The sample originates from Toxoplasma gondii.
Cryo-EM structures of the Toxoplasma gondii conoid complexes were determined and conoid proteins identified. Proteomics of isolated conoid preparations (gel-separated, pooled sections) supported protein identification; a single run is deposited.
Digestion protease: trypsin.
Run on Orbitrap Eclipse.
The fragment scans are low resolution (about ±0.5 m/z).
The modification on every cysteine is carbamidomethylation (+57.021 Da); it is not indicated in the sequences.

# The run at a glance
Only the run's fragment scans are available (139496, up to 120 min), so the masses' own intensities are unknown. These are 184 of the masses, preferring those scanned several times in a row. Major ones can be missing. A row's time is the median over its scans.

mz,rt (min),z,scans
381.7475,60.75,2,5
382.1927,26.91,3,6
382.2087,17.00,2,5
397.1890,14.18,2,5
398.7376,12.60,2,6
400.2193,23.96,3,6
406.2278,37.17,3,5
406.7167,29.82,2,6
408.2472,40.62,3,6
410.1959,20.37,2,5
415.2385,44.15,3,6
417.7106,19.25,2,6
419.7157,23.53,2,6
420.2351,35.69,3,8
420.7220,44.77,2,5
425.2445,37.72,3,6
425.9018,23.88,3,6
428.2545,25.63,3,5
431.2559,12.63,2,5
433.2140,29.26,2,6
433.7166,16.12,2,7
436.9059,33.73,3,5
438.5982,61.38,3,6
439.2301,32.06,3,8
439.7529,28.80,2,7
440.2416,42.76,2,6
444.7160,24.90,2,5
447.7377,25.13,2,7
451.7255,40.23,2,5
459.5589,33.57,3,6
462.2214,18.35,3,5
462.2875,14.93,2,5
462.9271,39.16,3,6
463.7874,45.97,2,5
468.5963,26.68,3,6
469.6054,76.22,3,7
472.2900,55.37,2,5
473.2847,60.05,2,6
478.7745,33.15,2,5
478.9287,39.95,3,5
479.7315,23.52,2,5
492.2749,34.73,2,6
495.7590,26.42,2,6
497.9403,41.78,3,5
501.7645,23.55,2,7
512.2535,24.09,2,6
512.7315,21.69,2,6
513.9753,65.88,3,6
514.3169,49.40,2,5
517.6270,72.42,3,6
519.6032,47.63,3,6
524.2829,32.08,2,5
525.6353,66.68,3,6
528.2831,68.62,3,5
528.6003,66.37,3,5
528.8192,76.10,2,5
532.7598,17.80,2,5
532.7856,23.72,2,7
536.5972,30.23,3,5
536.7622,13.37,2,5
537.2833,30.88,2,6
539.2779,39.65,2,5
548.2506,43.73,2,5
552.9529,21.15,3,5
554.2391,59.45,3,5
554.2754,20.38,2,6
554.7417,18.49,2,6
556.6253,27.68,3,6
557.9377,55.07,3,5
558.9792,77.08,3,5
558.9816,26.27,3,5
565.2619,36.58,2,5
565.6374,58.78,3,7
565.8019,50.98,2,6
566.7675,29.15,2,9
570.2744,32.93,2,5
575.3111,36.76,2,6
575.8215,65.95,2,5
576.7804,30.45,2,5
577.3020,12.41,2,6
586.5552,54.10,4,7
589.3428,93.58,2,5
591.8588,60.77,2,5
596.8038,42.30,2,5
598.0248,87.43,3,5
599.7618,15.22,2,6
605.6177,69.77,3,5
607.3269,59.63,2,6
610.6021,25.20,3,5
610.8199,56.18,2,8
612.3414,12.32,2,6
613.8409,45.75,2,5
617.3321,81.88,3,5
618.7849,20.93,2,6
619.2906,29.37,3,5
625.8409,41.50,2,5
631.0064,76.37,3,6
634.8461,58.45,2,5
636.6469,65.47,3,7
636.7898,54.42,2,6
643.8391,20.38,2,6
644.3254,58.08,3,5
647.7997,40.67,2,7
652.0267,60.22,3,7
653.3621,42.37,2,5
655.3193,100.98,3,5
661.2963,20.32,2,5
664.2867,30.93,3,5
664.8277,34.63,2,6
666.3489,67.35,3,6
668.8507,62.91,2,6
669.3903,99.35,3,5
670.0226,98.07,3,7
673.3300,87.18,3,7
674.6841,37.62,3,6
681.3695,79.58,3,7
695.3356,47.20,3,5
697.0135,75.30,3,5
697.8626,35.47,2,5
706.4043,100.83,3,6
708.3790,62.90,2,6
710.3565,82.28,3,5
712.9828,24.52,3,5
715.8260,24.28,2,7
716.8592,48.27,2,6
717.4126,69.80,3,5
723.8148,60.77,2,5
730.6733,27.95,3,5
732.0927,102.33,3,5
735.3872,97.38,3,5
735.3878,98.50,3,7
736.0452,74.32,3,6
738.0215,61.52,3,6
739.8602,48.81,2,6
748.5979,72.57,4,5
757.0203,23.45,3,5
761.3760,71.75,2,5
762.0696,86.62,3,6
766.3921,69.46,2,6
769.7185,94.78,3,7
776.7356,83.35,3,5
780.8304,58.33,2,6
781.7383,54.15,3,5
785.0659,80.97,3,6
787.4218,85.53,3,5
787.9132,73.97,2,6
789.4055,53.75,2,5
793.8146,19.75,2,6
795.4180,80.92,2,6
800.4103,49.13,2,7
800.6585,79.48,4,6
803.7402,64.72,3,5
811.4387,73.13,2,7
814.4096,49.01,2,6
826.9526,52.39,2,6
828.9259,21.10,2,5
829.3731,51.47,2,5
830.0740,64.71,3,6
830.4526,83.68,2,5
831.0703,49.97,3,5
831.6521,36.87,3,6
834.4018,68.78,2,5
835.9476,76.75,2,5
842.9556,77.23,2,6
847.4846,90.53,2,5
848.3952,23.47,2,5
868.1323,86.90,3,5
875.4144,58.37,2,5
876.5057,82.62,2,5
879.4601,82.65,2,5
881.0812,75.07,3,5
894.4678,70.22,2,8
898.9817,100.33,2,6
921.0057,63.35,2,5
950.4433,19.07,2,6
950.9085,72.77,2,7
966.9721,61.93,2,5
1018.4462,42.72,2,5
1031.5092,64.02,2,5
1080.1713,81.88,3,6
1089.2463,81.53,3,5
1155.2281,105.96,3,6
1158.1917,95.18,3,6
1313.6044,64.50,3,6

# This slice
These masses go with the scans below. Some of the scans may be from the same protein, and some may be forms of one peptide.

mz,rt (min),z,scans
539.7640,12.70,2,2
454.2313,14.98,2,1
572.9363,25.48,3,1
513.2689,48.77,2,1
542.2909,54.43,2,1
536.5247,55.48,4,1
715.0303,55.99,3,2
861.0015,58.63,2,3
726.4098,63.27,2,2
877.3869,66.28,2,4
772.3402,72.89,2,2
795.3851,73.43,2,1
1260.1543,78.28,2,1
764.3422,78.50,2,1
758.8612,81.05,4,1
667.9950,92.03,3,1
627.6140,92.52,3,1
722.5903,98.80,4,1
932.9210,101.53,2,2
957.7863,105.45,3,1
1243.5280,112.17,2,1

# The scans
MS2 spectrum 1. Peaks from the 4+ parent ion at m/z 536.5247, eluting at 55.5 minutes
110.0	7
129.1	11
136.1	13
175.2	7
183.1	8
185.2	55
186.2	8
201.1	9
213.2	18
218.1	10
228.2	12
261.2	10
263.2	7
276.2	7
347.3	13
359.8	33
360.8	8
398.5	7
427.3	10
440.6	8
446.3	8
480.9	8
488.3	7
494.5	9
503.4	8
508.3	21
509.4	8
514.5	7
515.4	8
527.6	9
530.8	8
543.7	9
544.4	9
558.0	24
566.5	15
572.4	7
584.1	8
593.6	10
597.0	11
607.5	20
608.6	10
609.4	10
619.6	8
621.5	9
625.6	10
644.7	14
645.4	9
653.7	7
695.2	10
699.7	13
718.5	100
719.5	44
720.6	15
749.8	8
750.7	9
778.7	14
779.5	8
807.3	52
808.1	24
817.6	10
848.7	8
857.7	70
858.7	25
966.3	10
Peaks accounted for:
y5	718.5
y15++	857.7
a2	185.2
y14++	807.3
y5 13C	719.5
y5++	359.8
y3	508.3
b2	213.2
y13++	778.7
y11++	699.7
y16+++	625.6
y6	817.6
y17++	966.3
y4	621.5
b7	645.4
y12++	749.8
y3 13C	509.4
a5	503.4
b11++	530.8
y1	175.2
imm(H)	110.0
Match: IVGCTGGTGEKEHVPLWFR
Confidence in the match: confident
Source protein: Cytochrome c oxidase subunit, putative (TGME49_209260, A0A125YN86)

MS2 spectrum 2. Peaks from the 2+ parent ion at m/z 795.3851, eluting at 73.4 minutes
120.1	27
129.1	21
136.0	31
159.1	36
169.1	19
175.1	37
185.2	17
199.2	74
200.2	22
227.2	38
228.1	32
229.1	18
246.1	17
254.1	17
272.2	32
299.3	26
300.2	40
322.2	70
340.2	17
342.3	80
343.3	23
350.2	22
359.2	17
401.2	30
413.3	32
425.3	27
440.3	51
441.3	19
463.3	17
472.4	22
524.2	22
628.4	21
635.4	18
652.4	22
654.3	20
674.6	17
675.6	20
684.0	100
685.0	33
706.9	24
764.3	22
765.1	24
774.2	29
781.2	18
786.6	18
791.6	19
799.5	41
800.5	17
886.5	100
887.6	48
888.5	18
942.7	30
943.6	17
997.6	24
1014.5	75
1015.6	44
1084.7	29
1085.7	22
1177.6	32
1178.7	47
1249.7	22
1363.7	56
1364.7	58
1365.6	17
Peaks accounted for:
y7	886.5
b3	342.3
y8	1014.5
a2	199.2
y2	322.2
y11 13C	1364.7
y11	1363.7
y7 13C	887.6
y8 13C	1015.6
y6	799.5
b2	227.2
y1	175.1
b4	413.3
y9	1177.6
imm(Y)	136.0
imm(F)	120.1
y8-NH3	997.6
y4	524.2
y5	652.4
b7	791.6
y5-NH3	635.4
parent-H2O++	786.6
y6 13C	800.5
Match: LIDAYQSFQSDFR
Confidence in the match: confident
Source protein: Uncharacterized protein (TGME49_309080, S8ESF7)

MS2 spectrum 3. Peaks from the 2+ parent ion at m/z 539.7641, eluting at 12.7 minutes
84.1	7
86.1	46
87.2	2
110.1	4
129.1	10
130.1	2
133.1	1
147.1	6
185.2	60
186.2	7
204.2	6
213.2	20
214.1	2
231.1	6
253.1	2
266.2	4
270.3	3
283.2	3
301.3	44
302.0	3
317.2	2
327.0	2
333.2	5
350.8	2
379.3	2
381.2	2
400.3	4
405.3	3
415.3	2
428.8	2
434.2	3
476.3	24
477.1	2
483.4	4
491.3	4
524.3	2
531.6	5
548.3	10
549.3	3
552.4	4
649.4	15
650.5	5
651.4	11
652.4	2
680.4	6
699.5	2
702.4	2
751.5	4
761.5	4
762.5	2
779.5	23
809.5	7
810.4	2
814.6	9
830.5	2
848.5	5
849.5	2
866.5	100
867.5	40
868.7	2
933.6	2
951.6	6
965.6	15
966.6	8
Peaks accounted for:
y9	866.5
a2	185.2
y9 13C	867.5
b2	213.2
y10	965.6
y7	649.4
y1-H2O	129.1
y6	548.3
y10 13C	966.6
y8	809.5
y1	147.1
y7 13C	650.5
y9-H2O	848.5
y3	333.2
y10++	483.4
y5	491.3
y8++	405.3
b3	270.3
y4	434.2
y6 13C	549.3
y8 13C	810.4
Match: IVGCTGGTGEK
Confidence in the match: confident
Source protein: Cytochrome c oxidase subunit, putative (TGME49_209260, A0A125YN86)

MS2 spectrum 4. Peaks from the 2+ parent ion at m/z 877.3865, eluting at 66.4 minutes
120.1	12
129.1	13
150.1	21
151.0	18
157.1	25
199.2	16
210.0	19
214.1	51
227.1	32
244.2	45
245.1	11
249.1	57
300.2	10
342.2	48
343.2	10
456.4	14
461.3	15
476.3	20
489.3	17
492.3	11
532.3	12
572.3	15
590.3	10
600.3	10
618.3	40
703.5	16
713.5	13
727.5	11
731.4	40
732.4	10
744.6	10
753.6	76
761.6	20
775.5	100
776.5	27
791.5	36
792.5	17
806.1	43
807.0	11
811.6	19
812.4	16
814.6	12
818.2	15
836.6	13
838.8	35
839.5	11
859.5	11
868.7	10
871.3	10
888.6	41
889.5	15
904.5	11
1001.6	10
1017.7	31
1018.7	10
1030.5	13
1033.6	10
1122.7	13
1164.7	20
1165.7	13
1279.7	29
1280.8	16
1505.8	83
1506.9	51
Peaks accounted for:
y7	775.5
y13	1505.8
y13++	753.6
b2	249.1
y13 13C	1506.9
y2	244.2
y8	888.6
y9	1017.7
y11	1279.7
y7 13C	776.5
y10	1164.7
y4	476.3
y11 13C	1280.8
b5-H2O	572.3
y8 13C	889.5
y10 13C	1165.7
imm(F)	120.1
y9 13C	1018.7
parent-H2O++	868.7
b5	590.3
Match: TM[Oxidation]PEDFELPSDTMPK
Confidence in the match: confident
Source protein: Cytochrome c oxidase subunit, putative (TGME49_209260, A0A125YN86)

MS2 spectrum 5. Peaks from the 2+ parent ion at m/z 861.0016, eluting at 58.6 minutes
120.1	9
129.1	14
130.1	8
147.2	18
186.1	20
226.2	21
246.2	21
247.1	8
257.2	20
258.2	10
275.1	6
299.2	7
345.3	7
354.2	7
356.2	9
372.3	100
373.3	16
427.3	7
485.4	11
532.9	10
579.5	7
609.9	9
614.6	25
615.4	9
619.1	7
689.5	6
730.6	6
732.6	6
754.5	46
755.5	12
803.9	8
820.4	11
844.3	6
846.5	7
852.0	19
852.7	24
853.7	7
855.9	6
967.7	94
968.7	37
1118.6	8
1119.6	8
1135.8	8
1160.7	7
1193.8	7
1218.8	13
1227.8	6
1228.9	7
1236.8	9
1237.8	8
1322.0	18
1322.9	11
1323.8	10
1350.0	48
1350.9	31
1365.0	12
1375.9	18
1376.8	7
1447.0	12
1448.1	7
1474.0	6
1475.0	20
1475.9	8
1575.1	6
Peaks accounted for:
y3	372.3
b9	967.7
b13	1350.0
y7	754.5
b9 13C	968.7
b13 13C	1350.9
b8	852.7
y2-H2O	257.2
parent-H2O++	852.0
y1	147.2
y3 13C	373.3
y1-H2O	129.1
b12-H2O	1218.8
y7 13C	755.5
b14	1447.0
y4	485.4
b10++	532.9
b12	1236.8
b11	1135.8
b12 13C	1237.8
b11-NH3	1118.6
b8 13C	853.7
y3-H2O	354.2
b14 13C	1448.1
b12++	619.1
a3	299.2
b15	1575.1
Match: LRGEAVILDPATLPQK
Confidence in the match: confident
Source protein: Cytochrome c oxidase subunit, putative (TGME49_209260, A0A125YN86)

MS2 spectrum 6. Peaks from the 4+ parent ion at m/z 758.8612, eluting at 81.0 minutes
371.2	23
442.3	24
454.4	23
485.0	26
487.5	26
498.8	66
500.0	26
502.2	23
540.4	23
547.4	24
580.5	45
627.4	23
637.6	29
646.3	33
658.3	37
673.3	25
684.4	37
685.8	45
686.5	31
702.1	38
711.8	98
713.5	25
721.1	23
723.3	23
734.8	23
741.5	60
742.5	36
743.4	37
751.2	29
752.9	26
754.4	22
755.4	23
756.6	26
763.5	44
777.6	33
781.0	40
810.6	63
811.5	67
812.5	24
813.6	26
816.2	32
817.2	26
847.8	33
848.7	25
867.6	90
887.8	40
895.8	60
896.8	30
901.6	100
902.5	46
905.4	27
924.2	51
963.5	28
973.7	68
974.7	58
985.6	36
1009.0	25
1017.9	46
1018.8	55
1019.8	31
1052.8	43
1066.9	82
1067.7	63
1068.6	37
Peaks accounted for:
b8	901.6
y18+++	711.8
y18++	1066.9
y9	973.7
b7	741.5
b8 13C	902.5
y7	763.5
b12++	702.1
b7 13C	742.5
y14++	816.2
y11++	637.6
y9++	487.5
a7	713.5
y4	442.3
Match: DTRPPSSCPPFCPYPHYPLSFSPLGR
Confidence in the match: confident
Source protein: Uncharacterized protein (TGME49_309080, S8ESF7)

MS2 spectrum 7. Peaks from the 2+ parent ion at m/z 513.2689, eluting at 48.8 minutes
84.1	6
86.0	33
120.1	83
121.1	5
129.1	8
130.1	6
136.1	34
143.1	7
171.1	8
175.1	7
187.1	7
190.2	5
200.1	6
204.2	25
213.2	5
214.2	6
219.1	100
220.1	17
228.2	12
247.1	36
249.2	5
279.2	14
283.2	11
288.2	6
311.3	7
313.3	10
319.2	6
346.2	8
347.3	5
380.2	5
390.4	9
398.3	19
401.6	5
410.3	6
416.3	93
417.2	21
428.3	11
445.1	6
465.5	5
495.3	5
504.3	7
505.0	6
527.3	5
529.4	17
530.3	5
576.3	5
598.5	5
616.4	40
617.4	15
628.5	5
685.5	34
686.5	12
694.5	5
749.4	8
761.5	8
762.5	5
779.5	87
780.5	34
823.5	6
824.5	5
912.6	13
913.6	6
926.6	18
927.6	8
Peaks accounted for:
a2	219.1
y4	416.3
y7	779.5
imm(F)	120.1
y6	616.4
b2	247.1
imm(Y)	136.1
y7 13C	780.5
imm(L/I)	86.0
y2	204.2
y4 13C	417.2
y4-H2O	398.3
y8	926.6
y5	529.4
y6 13C	617.4
y7++	390.4
y8 13C	927.6
y7-H2O	761.5
y1-H2O	129.1
parent-H2O++	504.3
b3	410.3
y3	319.2
y6-H2O	598.5
y5 13C	530.3
Match: VFYSLPDGK
Confidence in the match: confident
Source protein: Cytochrome c oxidase subunit, putative (TGME49_209260, A0A125YN86)

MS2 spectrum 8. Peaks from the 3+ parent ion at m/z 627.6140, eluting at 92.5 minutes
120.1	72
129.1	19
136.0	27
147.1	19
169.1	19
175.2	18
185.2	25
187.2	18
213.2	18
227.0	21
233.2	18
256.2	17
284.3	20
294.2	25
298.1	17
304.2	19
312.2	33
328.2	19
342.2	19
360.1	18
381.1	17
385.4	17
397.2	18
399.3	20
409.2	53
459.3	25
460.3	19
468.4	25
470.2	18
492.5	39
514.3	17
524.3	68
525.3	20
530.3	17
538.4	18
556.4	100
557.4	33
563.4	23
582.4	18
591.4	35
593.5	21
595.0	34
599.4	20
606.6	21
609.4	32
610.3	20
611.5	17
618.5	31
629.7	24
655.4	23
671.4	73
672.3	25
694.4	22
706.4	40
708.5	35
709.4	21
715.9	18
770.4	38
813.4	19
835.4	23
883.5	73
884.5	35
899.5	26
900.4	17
Peaks accounted for:
y4 or b5	556.4
b8 or y15++	883.5
b6	671.4
imm(F)	120.1
y3	409.2
y6	770.4
y7	899.5
y2	294.2
a2	185.2
b6 13C	672.3
y5	655.4
y1	147.1
b3-H2O	342.2
y5++	328.2
b2	213.2
b3	360.1
y7 13C	900.4
Match: DPFPVDPDVEDVFDM[Oxidation]K
Confidence in the match: confident
Source protein: Cytochrome c oxidase subunit, putative (TGME49_209260, A0A125YN86)

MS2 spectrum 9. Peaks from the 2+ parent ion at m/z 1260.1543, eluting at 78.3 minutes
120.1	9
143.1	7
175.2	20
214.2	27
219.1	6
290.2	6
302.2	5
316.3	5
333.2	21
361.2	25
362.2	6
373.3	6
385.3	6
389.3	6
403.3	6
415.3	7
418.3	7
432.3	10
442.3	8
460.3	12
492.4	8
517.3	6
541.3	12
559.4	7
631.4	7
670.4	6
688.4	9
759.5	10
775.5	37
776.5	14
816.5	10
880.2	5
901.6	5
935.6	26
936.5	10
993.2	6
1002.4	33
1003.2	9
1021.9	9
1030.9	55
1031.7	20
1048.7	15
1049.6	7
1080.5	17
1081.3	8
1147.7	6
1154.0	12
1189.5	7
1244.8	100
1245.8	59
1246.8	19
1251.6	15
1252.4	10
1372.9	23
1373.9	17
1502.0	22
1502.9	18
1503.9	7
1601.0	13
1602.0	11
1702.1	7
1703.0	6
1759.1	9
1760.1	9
Peaks accounted for:
y11	1244.8
y11 13C	1245.8
y19++	1030.9
y7	775.5
y18++	1002.4
b3	214.2
y8	935.6
b4	361.2
y12 or b14	1372.9
y13	1502.0
a4	333.2
y1	175.2
y13 13C	1502.9
y20++	1080.5
y9	1048.7
parent-H2O++	1251.6
y7 13C	776.5
y14	1601.0
b5	460.3
y21++	1154.0
y14 13C	1602.0
y8 13C	936.5
a5	432.3
y16	1759.1
imm(F)	120.1
y16 13C	1760.1
b5-H2O	442.3
y4	492.4
b2	143.1
y15	1702.1
y22++	1189.5
y9 13C	1049.6
y15 13C	1703.0
y3-H2O	373.3
b4 13C	362.2
y18-H2O++	993.2
b6	517.3
y2	290.2
y16++	880.2
b10-H2O	901.6
Match: AAAFVGPFGTVEKPVLCPSVTTDR
Confidence in the match: confident
Source protein: Cytochrome c oxidase subunit, putative (TGME49_209260, A0A125YN86)

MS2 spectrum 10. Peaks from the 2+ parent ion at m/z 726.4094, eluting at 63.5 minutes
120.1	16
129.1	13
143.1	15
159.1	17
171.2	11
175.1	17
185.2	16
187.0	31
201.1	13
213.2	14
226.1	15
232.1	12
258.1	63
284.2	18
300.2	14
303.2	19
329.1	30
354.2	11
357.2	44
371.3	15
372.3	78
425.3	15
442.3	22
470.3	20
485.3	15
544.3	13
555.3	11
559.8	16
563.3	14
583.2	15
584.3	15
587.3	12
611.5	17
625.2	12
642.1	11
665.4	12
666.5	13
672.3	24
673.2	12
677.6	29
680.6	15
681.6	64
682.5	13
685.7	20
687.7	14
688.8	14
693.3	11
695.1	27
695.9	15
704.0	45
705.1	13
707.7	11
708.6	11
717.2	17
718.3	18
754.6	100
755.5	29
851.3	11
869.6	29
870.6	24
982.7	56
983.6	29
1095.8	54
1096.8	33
Compared with scan 5, the neutral mass is about 269.18 Da lighter. The peaks in common include scan 5's y3, y4 and y7. Shifted by that mass: scan 5's b8 to 583.2 (b6 here).
Peaks accounted for:
y7	754.6
y3	372.3
b3	258.1
y9	982.7
y10	1095.8
b4	357.2
y10 13C	1096.8
b2	187.0
a4	329.1
y7 13C	755.5
y9 13C	983.6
y8	869.6
a5	442.3
b5	470.3
a2	159.1
b6	583.2
y4	485.3
y1-H2O	129.1
a6	555.3
y3-H2O	354.2
Match: GEAVILDPATLPQK
Confidence in the match: confident
Source protein: Cytochrome c oxidase subunit, putative (TGME49_209260, A0A125YN86)

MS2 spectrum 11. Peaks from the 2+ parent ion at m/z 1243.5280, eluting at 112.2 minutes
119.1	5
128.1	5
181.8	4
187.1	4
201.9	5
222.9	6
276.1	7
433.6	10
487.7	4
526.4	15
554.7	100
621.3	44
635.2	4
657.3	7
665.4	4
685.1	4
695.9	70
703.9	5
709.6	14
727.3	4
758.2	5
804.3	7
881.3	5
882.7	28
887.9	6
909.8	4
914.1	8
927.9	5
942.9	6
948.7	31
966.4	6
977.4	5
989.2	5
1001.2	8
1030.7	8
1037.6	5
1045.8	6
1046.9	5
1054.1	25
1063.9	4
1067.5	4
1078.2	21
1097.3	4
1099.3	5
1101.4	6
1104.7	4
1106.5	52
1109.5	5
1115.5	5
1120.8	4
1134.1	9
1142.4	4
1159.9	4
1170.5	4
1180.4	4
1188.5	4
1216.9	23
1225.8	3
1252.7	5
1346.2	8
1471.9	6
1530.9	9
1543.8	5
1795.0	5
Peaks accounted for: none
Match: not identified

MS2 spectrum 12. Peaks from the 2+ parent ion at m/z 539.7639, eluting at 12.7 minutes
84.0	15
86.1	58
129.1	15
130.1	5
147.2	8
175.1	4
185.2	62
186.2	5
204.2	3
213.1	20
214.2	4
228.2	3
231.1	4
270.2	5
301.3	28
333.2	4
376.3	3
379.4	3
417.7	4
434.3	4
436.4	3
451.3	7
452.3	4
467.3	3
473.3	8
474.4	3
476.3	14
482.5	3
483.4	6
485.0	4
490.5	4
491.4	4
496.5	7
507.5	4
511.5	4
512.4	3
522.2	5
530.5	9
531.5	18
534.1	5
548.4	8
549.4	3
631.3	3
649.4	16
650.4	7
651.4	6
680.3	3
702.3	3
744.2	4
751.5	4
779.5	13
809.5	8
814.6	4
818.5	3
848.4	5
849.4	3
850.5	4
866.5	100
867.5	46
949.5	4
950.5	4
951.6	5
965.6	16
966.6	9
The same precursor as scan 3 and at about the same time. Shared peaks include scan 3's y3, y4, y5, y6, y7, y8, y9 and y10.
Peaks accounted for:
y9	866.5
a2	185.2
y9 13C	867.5
b2	213.1
y7	649.4
y10	965.6
y1-H2O	129.1
y10 13C	966.6
y8	809.5
y1	147.2
y6	548.4
y5-H2O	473.3
y7 13C	650.4
b3	270.2
y9-H2O	848.4
y5	491.4
y4	434.3
y3	333.2
y6 13C	549.4
Match: IVGCTGGTGEK
Confidence in the match: confident
Source protein: Cytochrome c oxidase subunit, putative (TGME49_209260, A0A125YN86)

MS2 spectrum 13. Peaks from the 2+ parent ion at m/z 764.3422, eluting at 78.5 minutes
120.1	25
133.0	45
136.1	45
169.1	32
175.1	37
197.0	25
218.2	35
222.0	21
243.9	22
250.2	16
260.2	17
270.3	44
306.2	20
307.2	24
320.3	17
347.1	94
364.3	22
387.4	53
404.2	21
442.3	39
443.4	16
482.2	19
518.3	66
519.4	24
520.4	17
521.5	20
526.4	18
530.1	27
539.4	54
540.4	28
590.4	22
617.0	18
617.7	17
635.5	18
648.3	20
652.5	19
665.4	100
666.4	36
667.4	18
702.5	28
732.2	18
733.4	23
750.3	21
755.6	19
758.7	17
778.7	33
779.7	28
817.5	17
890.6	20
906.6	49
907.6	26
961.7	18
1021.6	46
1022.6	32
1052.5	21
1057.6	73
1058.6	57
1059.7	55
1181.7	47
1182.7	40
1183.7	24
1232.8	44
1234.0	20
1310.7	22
Peaks accounted for:
y5	665.4
b3	347.1
y4	518.3
y3	387.4
y7	906.6
y9	1181.7
y8	1021.6
a1	133.0
y9 13C	1182.7
y1	175.1
y5 13C	666.4
b2	218.2
y6	778.7
y8 13C	1022.6
y7 13C	907.6
imm(F)	120.1
y4 13C	519.4
y10	1310.7
b6	750.3
parent-H2O++	755.6
b6-H2O	732.2
Match: CGECDQIFMLVR
Confidence in the match: confident
Source protein: Cytochrome c oxidase subunit, putative (TGME49_209260, A0A125YN86)

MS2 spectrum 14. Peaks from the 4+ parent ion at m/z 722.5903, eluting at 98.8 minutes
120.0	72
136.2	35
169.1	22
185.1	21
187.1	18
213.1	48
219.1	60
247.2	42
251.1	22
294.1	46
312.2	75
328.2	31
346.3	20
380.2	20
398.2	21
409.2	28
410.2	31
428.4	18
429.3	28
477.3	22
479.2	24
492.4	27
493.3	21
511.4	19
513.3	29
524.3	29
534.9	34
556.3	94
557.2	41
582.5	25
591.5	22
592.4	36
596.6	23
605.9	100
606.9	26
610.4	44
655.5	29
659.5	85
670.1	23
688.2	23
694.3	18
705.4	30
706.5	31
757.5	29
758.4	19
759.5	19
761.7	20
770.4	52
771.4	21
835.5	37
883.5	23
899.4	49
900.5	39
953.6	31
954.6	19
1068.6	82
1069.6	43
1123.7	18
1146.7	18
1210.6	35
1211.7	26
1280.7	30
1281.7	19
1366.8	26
Against scan 8, the neutral mass is about 1006.51 Da heavier. Recurring here: scan 8's y2, y3, y5, y5++, y6 and y7. Moved by the same mass: that scan's b3 to 1366.8 (b12 here).
Peaks accounted for:
y10++	605.9
y4	556.3
imm(F)	120.0
a2	219.1
y6	770.4
y7	899.4
y2	294.1
b5 or b11++	610.4
b2	247.2
y4 13C	557.2
y10	1210.6
imm(Y)	136.2
y5++	328.2
b3	410.2
y5	655.5
y3	409.2
b12	1366.8
y10 13C	1211.7
b4-H2O	479.2
y15++	883.5
y6 13C	771.4
y13++	761.7
Match: VFYSLPDGKDPFPVDPDVEDVFDM[Oxidation]K
Confidence in the match: confident
Source protein: Cytochrome c oxidase subunit, putative (TGME49_209260, A0A125YN86)

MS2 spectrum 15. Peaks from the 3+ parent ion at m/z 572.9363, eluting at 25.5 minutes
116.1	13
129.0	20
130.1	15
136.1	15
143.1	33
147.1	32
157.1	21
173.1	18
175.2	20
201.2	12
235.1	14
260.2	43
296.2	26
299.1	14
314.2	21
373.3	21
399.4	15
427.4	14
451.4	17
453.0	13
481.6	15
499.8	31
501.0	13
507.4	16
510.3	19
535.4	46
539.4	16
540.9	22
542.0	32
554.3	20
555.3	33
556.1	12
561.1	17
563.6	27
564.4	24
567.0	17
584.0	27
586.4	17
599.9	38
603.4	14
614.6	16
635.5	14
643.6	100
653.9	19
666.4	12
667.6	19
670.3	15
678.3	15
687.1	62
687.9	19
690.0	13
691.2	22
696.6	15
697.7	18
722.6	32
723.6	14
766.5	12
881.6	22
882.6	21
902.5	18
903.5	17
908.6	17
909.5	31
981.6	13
Peaks accounted for:
y11++	643.6
y12++	687.1
y9++	535.4
b6++	260.2
y10++	599.9
y13++	722.6
y8++	499.8
y1-H2O	157.1
y1	175.2
y7++	451.4
y4-H2O	539.4
y3++	201.2
Match: EGSASSEAPASWRPER
Confidence in the match: confident
Source protein: Uncharacterized protein (TGME49_309080, S8ESF7)

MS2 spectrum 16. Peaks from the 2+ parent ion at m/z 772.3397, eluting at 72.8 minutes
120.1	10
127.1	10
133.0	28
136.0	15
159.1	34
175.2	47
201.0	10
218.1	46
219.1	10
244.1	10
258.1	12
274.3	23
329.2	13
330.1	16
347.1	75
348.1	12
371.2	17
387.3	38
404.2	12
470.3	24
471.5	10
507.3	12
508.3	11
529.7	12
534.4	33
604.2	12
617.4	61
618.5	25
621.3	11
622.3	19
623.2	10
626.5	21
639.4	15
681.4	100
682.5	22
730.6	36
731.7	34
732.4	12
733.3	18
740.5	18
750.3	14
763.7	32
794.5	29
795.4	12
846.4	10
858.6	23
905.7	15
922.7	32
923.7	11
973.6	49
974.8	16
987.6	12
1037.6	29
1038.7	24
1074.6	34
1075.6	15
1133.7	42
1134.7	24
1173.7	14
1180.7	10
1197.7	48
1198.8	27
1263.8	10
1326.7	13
Relative to scan 13, the neutral mass is about 15.99 Da heavier. Recurring here: scan 13's b2, b3, b6, y1 and y3. Shifted by that mass: that scan's y4 to 534.4, y5 to 681.4, y6 to 794.5, y7 to 922.7, y8 to 1037.6.
Peaks accounted for:
y5	681.4
b3	347.1
y9	1197.7
y1	175.2
b2	218.1
y3	387.3
y4	534.4
parent-H2O++	763.7
y7	922.7
y6	794.5
y8	1037.6
a1	133.0
y9 13C	1198.8
y8 13C	1038.7
y2	274.3
y5 13C	682.5
b5	622.3
b6-NH3	733.3
b6	750.3
y10	1326.7
b3-H2O	329.2
y6 13C	795.4
b4	507.3
b5-H2O	604.2
y7 13C	923.7
y9-NH3	1180.7
imm(F)	120.1
Match: CGECDQIFM[Oxidation]LVR
Confidence in the match: confident
Source protein: Cytochrome c oxidase subunit, putative (TGME49_209260, A0A125YN86)

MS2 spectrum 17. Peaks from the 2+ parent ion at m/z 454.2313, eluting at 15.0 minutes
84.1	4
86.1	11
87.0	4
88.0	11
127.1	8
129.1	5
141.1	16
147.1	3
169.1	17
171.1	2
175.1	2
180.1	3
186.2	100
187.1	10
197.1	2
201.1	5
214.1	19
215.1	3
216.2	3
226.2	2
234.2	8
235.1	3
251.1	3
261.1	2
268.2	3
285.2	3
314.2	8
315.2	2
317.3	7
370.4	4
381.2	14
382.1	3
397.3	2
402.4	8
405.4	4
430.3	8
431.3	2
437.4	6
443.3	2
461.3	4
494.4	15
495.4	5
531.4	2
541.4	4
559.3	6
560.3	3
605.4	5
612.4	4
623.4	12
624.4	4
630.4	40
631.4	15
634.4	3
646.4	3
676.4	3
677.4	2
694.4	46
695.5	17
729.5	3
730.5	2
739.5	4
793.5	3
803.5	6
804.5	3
Peaks accounted for:
a2	186.2
y6	694.4
b2	214.1
y6 13C	695.5
y4	494.4
y3	381.2
y5	623.4
imm(L/I)	86.1
y2	234.2
y1-H2O	129.1
y4 13C	495.4
y5-H2O	605.4
y5 13C	624.4
b3	285.2
y1	147.1
y6-H2O	676.4
y3 13C	382.1
a6	646.4
b3-NH3	268.2
y7	793.5
b2-NH3	197.1
Match: NVAELM[Oxidation]SK
Confidence in the match: confident
Source protein: Cytochrome c oxidase subunit, putative (TGME49_209260, A0A125YN86)

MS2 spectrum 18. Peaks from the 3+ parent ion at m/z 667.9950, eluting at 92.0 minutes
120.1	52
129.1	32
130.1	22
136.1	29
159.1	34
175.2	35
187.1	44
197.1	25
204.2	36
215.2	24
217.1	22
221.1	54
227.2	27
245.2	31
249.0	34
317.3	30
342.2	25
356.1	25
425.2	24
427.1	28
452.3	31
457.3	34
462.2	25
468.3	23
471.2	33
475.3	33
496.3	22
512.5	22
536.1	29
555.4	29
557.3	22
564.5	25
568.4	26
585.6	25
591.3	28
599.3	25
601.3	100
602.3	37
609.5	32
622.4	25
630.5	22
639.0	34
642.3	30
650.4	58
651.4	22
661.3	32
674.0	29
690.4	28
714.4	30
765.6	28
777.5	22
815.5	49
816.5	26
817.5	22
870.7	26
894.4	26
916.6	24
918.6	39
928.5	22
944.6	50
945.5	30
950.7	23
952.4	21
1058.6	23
Peaks accounted for:
y6	601.3
y9	944.6
y8	815.5
y2-NH3 or b3++	187.1
y6 13C	602.3
y2	204.2
y3++	159.1
y1-H2O	129.1
y3	317.3
y7	714.4
y9 13C	945.5
y8 13C	816.5
b3-NH3	356.1
b14-H2O++	777.5
Match: QEDTPEEDLETLGNIIGK at M+1
Confidence in the match: probable
Source protein: Uncharacterized protein (TGME49_309080, S8ESF7)

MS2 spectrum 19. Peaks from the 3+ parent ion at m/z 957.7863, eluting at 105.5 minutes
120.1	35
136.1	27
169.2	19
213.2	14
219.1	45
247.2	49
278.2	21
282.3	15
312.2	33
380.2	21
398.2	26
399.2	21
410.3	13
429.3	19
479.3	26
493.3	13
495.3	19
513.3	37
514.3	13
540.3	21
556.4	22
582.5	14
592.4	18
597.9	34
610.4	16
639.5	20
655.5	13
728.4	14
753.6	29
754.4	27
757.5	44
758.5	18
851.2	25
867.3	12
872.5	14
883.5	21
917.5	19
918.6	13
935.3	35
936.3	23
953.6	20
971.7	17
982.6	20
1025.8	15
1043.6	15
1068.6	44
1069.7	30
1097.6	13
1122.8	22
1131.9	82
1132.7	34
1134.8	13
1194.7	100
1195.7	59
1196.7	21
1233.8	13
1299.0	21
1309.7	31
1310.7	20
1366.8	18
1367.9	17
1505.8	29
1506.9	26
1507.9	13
Compared with scan 14, this peptide measures about 16.00 Da lighter. The peaks in common include that scan's b2, b3 and b12. Moved by the same mass: that scan's y2 to 278.2, y4 to 540.3, y5 to 639.5, y7 to 883.5, y10 to 1194.7.
Peaks accounted for:
y10	1194.7
y20++	1131.9
y10 13C	1195.7
b2	247.2
a2	219.1
imm(F)	120.1
y10++	597.9
y11	1309.7
y13++	753.6
y13	1505.8
imm(Y)	136.1
b4-H2O	479.3
y13 13C	1506.9
b10 or y20-H2O++	1122.8
y2	278.2
y4	540.3
y7	883.5
y11 13C	1310.7
y8	982.6
y5	639.5
b5-H2O	592.4
b12	1366.8
b12 13C	1367.9
b5	610.4
y18++	1025.8
a5	582.5
y11++	655.5
y9	1097.6
b3	410.3
Match: VFYSLPDGKDPFPVDPDVEDVFDMK
Confidence in the match: confident
Source protein: Cytochrome c oxidase subunit, putative (TGME49_209260, A0A125YN86)

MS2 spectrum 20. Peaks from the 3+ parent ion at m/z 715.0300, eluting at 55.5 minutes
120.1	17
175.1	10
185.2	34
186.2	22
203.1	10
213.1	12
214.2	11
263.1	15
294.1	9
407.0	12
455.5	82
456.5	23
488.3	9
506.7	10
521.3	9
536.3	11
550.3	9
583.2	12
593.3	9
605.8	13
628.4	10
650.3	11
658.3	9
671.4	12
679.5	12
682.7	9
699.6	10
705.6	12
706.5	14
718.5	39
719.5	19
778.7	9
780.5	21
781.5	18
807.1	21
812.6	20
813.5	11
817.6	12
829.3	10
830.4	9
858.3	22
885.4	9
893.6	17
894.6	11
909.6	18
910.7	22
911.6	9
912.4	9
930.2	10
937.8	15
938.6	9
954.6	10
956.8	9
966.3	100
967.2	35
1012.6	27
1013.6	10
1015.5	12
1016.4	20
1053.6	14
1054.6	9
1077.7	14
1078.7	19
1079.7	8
Same neutral mass as scan 1, at another charge and at about the same time. Shared peaks include scan 1's b2, y1, y5, y6, y11++, y13++, y14++ and y17++.
Peaks accounted for:
y17++	966.3
y5	718.5
a2	185.2
y14++	807.1
y5 13C	719.5
imm(F)	120.1
y16++	937.8
b2	213.1
y6	817.6
y18++	1015.5
y11++	699.6
y1	175.1
y7	954.6
y13++	778.7
Match: IVGCTGGTGEKEHVPLWFR
Confidence in the match: confident
Source protein: Cytochrome c oxidase subunit, putative (TGME49_209260, A0A125YN86)

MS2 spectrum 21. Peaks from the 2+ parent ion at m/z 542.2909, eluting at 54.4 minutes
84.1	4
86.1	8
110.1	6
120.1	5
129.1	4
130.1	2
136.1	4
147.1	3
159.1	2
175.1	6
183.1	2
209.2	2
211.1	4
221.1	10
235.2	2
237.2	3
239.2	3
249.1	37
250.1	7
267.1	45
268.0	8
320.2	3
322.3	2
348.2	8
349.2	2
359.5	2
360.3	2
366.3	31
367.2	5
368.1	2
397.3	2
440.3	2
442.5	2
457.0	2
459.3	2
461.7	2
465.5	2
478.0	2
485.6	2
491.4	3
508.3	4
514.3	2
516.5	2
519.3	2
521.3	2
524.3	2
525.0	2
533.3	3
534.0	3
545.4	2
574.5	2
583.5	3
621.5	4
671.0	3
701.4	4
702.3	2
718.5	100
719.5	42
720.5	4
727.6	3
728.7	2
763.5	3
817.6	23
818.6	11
Against scan 20, the neutral mass is about 1059.50 Da lighter. Shared peaks include scan 20's y1, y5 and y6.
Peaks accounted for:
y5	718.5
b2	267.1
y5 13C	719.5
b2-H2O	249.1
b3	366.3
y6	817.6
y6 13C	818.6
imm(L/I)	86.1
b3-H2O	348.2
y1	175.1
imm(H)	110.1
imm(F)	120.1
b3 13C	367.2
y5-NH3	701.4
y3	508.3
y4	621.5
a2	239.2
y7++	478.0
y2	322.3
y5-NH3 13C	702.3
Match: EHVPLWFR
Confidence in the match: confident
Source protein: Cytochrome c oxidase subunit, putative (TGME49_209260, A0A125YN86)

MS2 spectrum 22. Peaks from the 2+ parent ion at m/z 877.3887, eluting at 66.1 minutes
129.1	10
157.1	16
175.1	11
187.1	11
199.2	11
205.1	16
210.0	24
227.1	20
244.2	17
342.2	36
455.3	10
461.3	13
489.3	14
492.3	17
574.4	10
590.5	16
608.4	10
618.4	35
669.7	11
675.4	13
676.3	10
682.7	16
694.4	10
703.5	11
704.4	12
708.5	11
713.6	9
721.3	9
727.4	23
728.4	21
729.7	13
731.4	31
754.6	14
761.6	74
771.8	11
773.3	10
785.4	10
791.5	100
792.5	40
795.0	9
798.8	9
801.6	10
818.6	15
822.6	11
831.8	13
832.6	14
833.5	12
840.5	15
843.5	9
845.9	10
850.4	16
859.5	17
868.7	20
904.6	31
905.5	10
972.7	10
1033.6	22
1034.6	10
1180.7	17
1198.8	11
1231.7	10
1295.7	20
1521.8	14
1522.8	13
Peaks accounted for:
y7	791.5
y13++	761.6
y7 13C	792.5
y8	904.6
y9	1033.6
parent-H2O++	868.7
y11	1295.7
y10	1180.7
y2	244.2
y4	492.3
b7	850.4
a2	205.1
y13	1521.8
y13 13C	1522.8
y6	694.4
y9 13C	1034.6
b5	574.4
y8 13C	905.5
b6	721.3
Match: TMPEDFELPSDTM[Oxidation]PK
Confidence in the match: confident
Source protein: Cytochrome c oxidase subunit, putative (TGME49_209260, A0A125YN86)

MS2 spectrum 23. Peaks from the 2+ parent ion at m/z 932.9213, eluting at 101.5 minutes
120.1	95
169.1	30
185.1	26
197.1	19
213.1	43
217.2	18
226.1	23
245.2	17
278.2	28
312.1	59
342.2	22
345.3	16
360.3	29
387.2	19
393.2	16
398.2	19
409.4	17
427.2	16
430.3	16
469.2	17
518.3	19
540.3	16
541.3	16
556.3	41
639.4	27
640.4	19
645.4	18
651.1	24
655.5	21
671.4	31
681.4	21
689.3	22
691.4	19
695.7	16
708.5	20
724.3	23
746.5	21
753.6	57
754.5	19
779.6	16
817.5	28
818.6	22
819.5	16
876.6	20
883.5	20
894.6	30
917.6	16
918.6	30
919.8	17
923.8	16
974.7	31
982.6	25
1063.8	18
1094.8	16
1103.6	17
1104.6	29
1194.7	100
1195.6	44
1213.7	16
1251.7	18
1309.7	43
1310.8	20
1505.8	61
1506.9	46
Against scan 8, the neutral mass is about 15.99 Da lighter. The peaks in common include that scan's b2, b3 and b6. Shifted by that mass: scan 8's y2 to 278.2, y3 to 393.2, y5 to 639.4, y6 to 754.5.
Peaks accounted for:
y10	1194.7
imm(F)	120.1
y13	1505.8
y13++	753.6
y13 13C	1506.9
y10 13C	1195.6
b2	213.1
y11	1309.7
b5	556.3
b6	671.4
b3	360.3
y2	278.2
y5	639.4
a2	185.1
y8 or b9	982.6
b3-H2O	342.2
y11++	655.5
y11 13C	1310.8
y7 or b8	883.5
y6	754.5
y3	393.2
y4	540.3
Match: DPFPVDPDVEDVFDMK
Confidence in the match: confident
Source protein: Cytochrome c oxidase subunit, putative (TGME49_209260, A0A125YN86)

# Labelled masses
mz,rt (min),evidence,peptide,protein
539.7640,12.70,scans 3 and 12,IVGCTGGTGEK,"Cytochrome c oxidase subunit, putative (A0A125YN86)"
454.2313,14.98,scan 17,NVAELM[Oxidation]SK,"Cytochrome c oxidase subunit, putative (A0A125YN86)"
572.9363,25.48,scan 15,EGSASSEAPASWRPER,Uncharacterized protein (S8ESF7)
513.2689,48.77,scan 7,VFYSLPDGK,"Cytochrome c oxidase subunit, putative (A0A125YN86)"
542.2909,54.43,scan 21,EHVPLWFR,"Cytochrome c oxidase subunit, putative (A0A125YN86)"
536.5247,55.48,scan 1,IVGCTGGTGEKEHVPLWFR,"Cytochrome c oxidase subunit, putative (A0A125YN86)"
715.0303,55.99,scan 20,IVGCTGGTGEKEHVPLWFR,"Cytochrome c oxidase subunit, putative (A0A125YN86)"
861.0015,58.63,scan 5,LRGEAVILDPATLPQK,"Cytochrome c oxidase subunit, putative (A0A125YN86)"
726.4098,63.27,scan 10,GEAVILDPATLPQK,"Cytochrome c oxidase subunit, putative (A0A125YN86)"
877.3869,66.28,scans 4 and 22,TMPEDFELPSDTM[Oxidation]PK,"Cytochrome c oxidase subunit, putative (A0A125YN86)"
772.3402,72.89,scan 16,CGECDQIFM[Oxidation]LVR,"Cytochrome c oxidase subunit, putative (A0A125YN86)"
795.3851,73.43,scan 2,LIDAYQSFQSDFR,Uncharacterized protein (S8ESF7)
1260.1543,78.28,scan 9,AAAFVGPFGTVEKPVLCPSVTTDR,"Cytochrome c oxidase subunit, putative (A0A125YN86)"
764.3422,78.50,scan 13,CGECDQIFMLVR,"Cytochrome c oxidase subunit, putative (A0A125YN86)"
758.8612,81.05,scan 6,DTRPPSSCPPFCPYPHYPLSFSPLGR,Uncharacterized protein (S8ESF7)
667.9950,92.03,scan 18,QEDTPEEDLETLGNIIGK at M+1,Uncharacterized protein (S8ESF7)
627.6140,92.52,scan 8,DPFPVDPDVEDVFDM[Oxidation]K,"Cytochrome c oxidase subunit, putative (A0A125YN86)"
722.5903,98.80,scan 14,VFYSLPDGKDPFPVDPDVEDVFDM[Oxidation]K,"Cytochrome c oxidase subunit, putative (A0A125YN86)"
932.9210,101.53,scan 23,DPFPVDPDVEDVFDMK,"Cytochrome c oxidase subunit, putative (A0A125YN86)"
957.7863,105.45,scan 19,VFYSLPDGKDPFPVDPDVEDVFDMK,"Cytochrome c oxidase subunit, putative (A0A125YN86)"
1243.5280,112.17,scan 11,unassigned,-

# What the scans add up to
- Scans 1, 3, 4, 5, 7, 8, 9, 10, 12, 13, 14, 16, 17, 19, 20, 21, 22 and 23: 12 peptides of Cytochrome c oxidase subunit, putative (TGME49_209260, A0A125YN86). These scans cover residues 86-108, 124-139, 172-214 and 223-259 of its 310 residues.
- Scans 2, 6, 15 and 18: 4 peptides of Uncharacterized protein (TGME49_309080, S8ESF7). These scans cover residues 514-531, 556-568, 729-754 and 934-949 of its 1525 residues.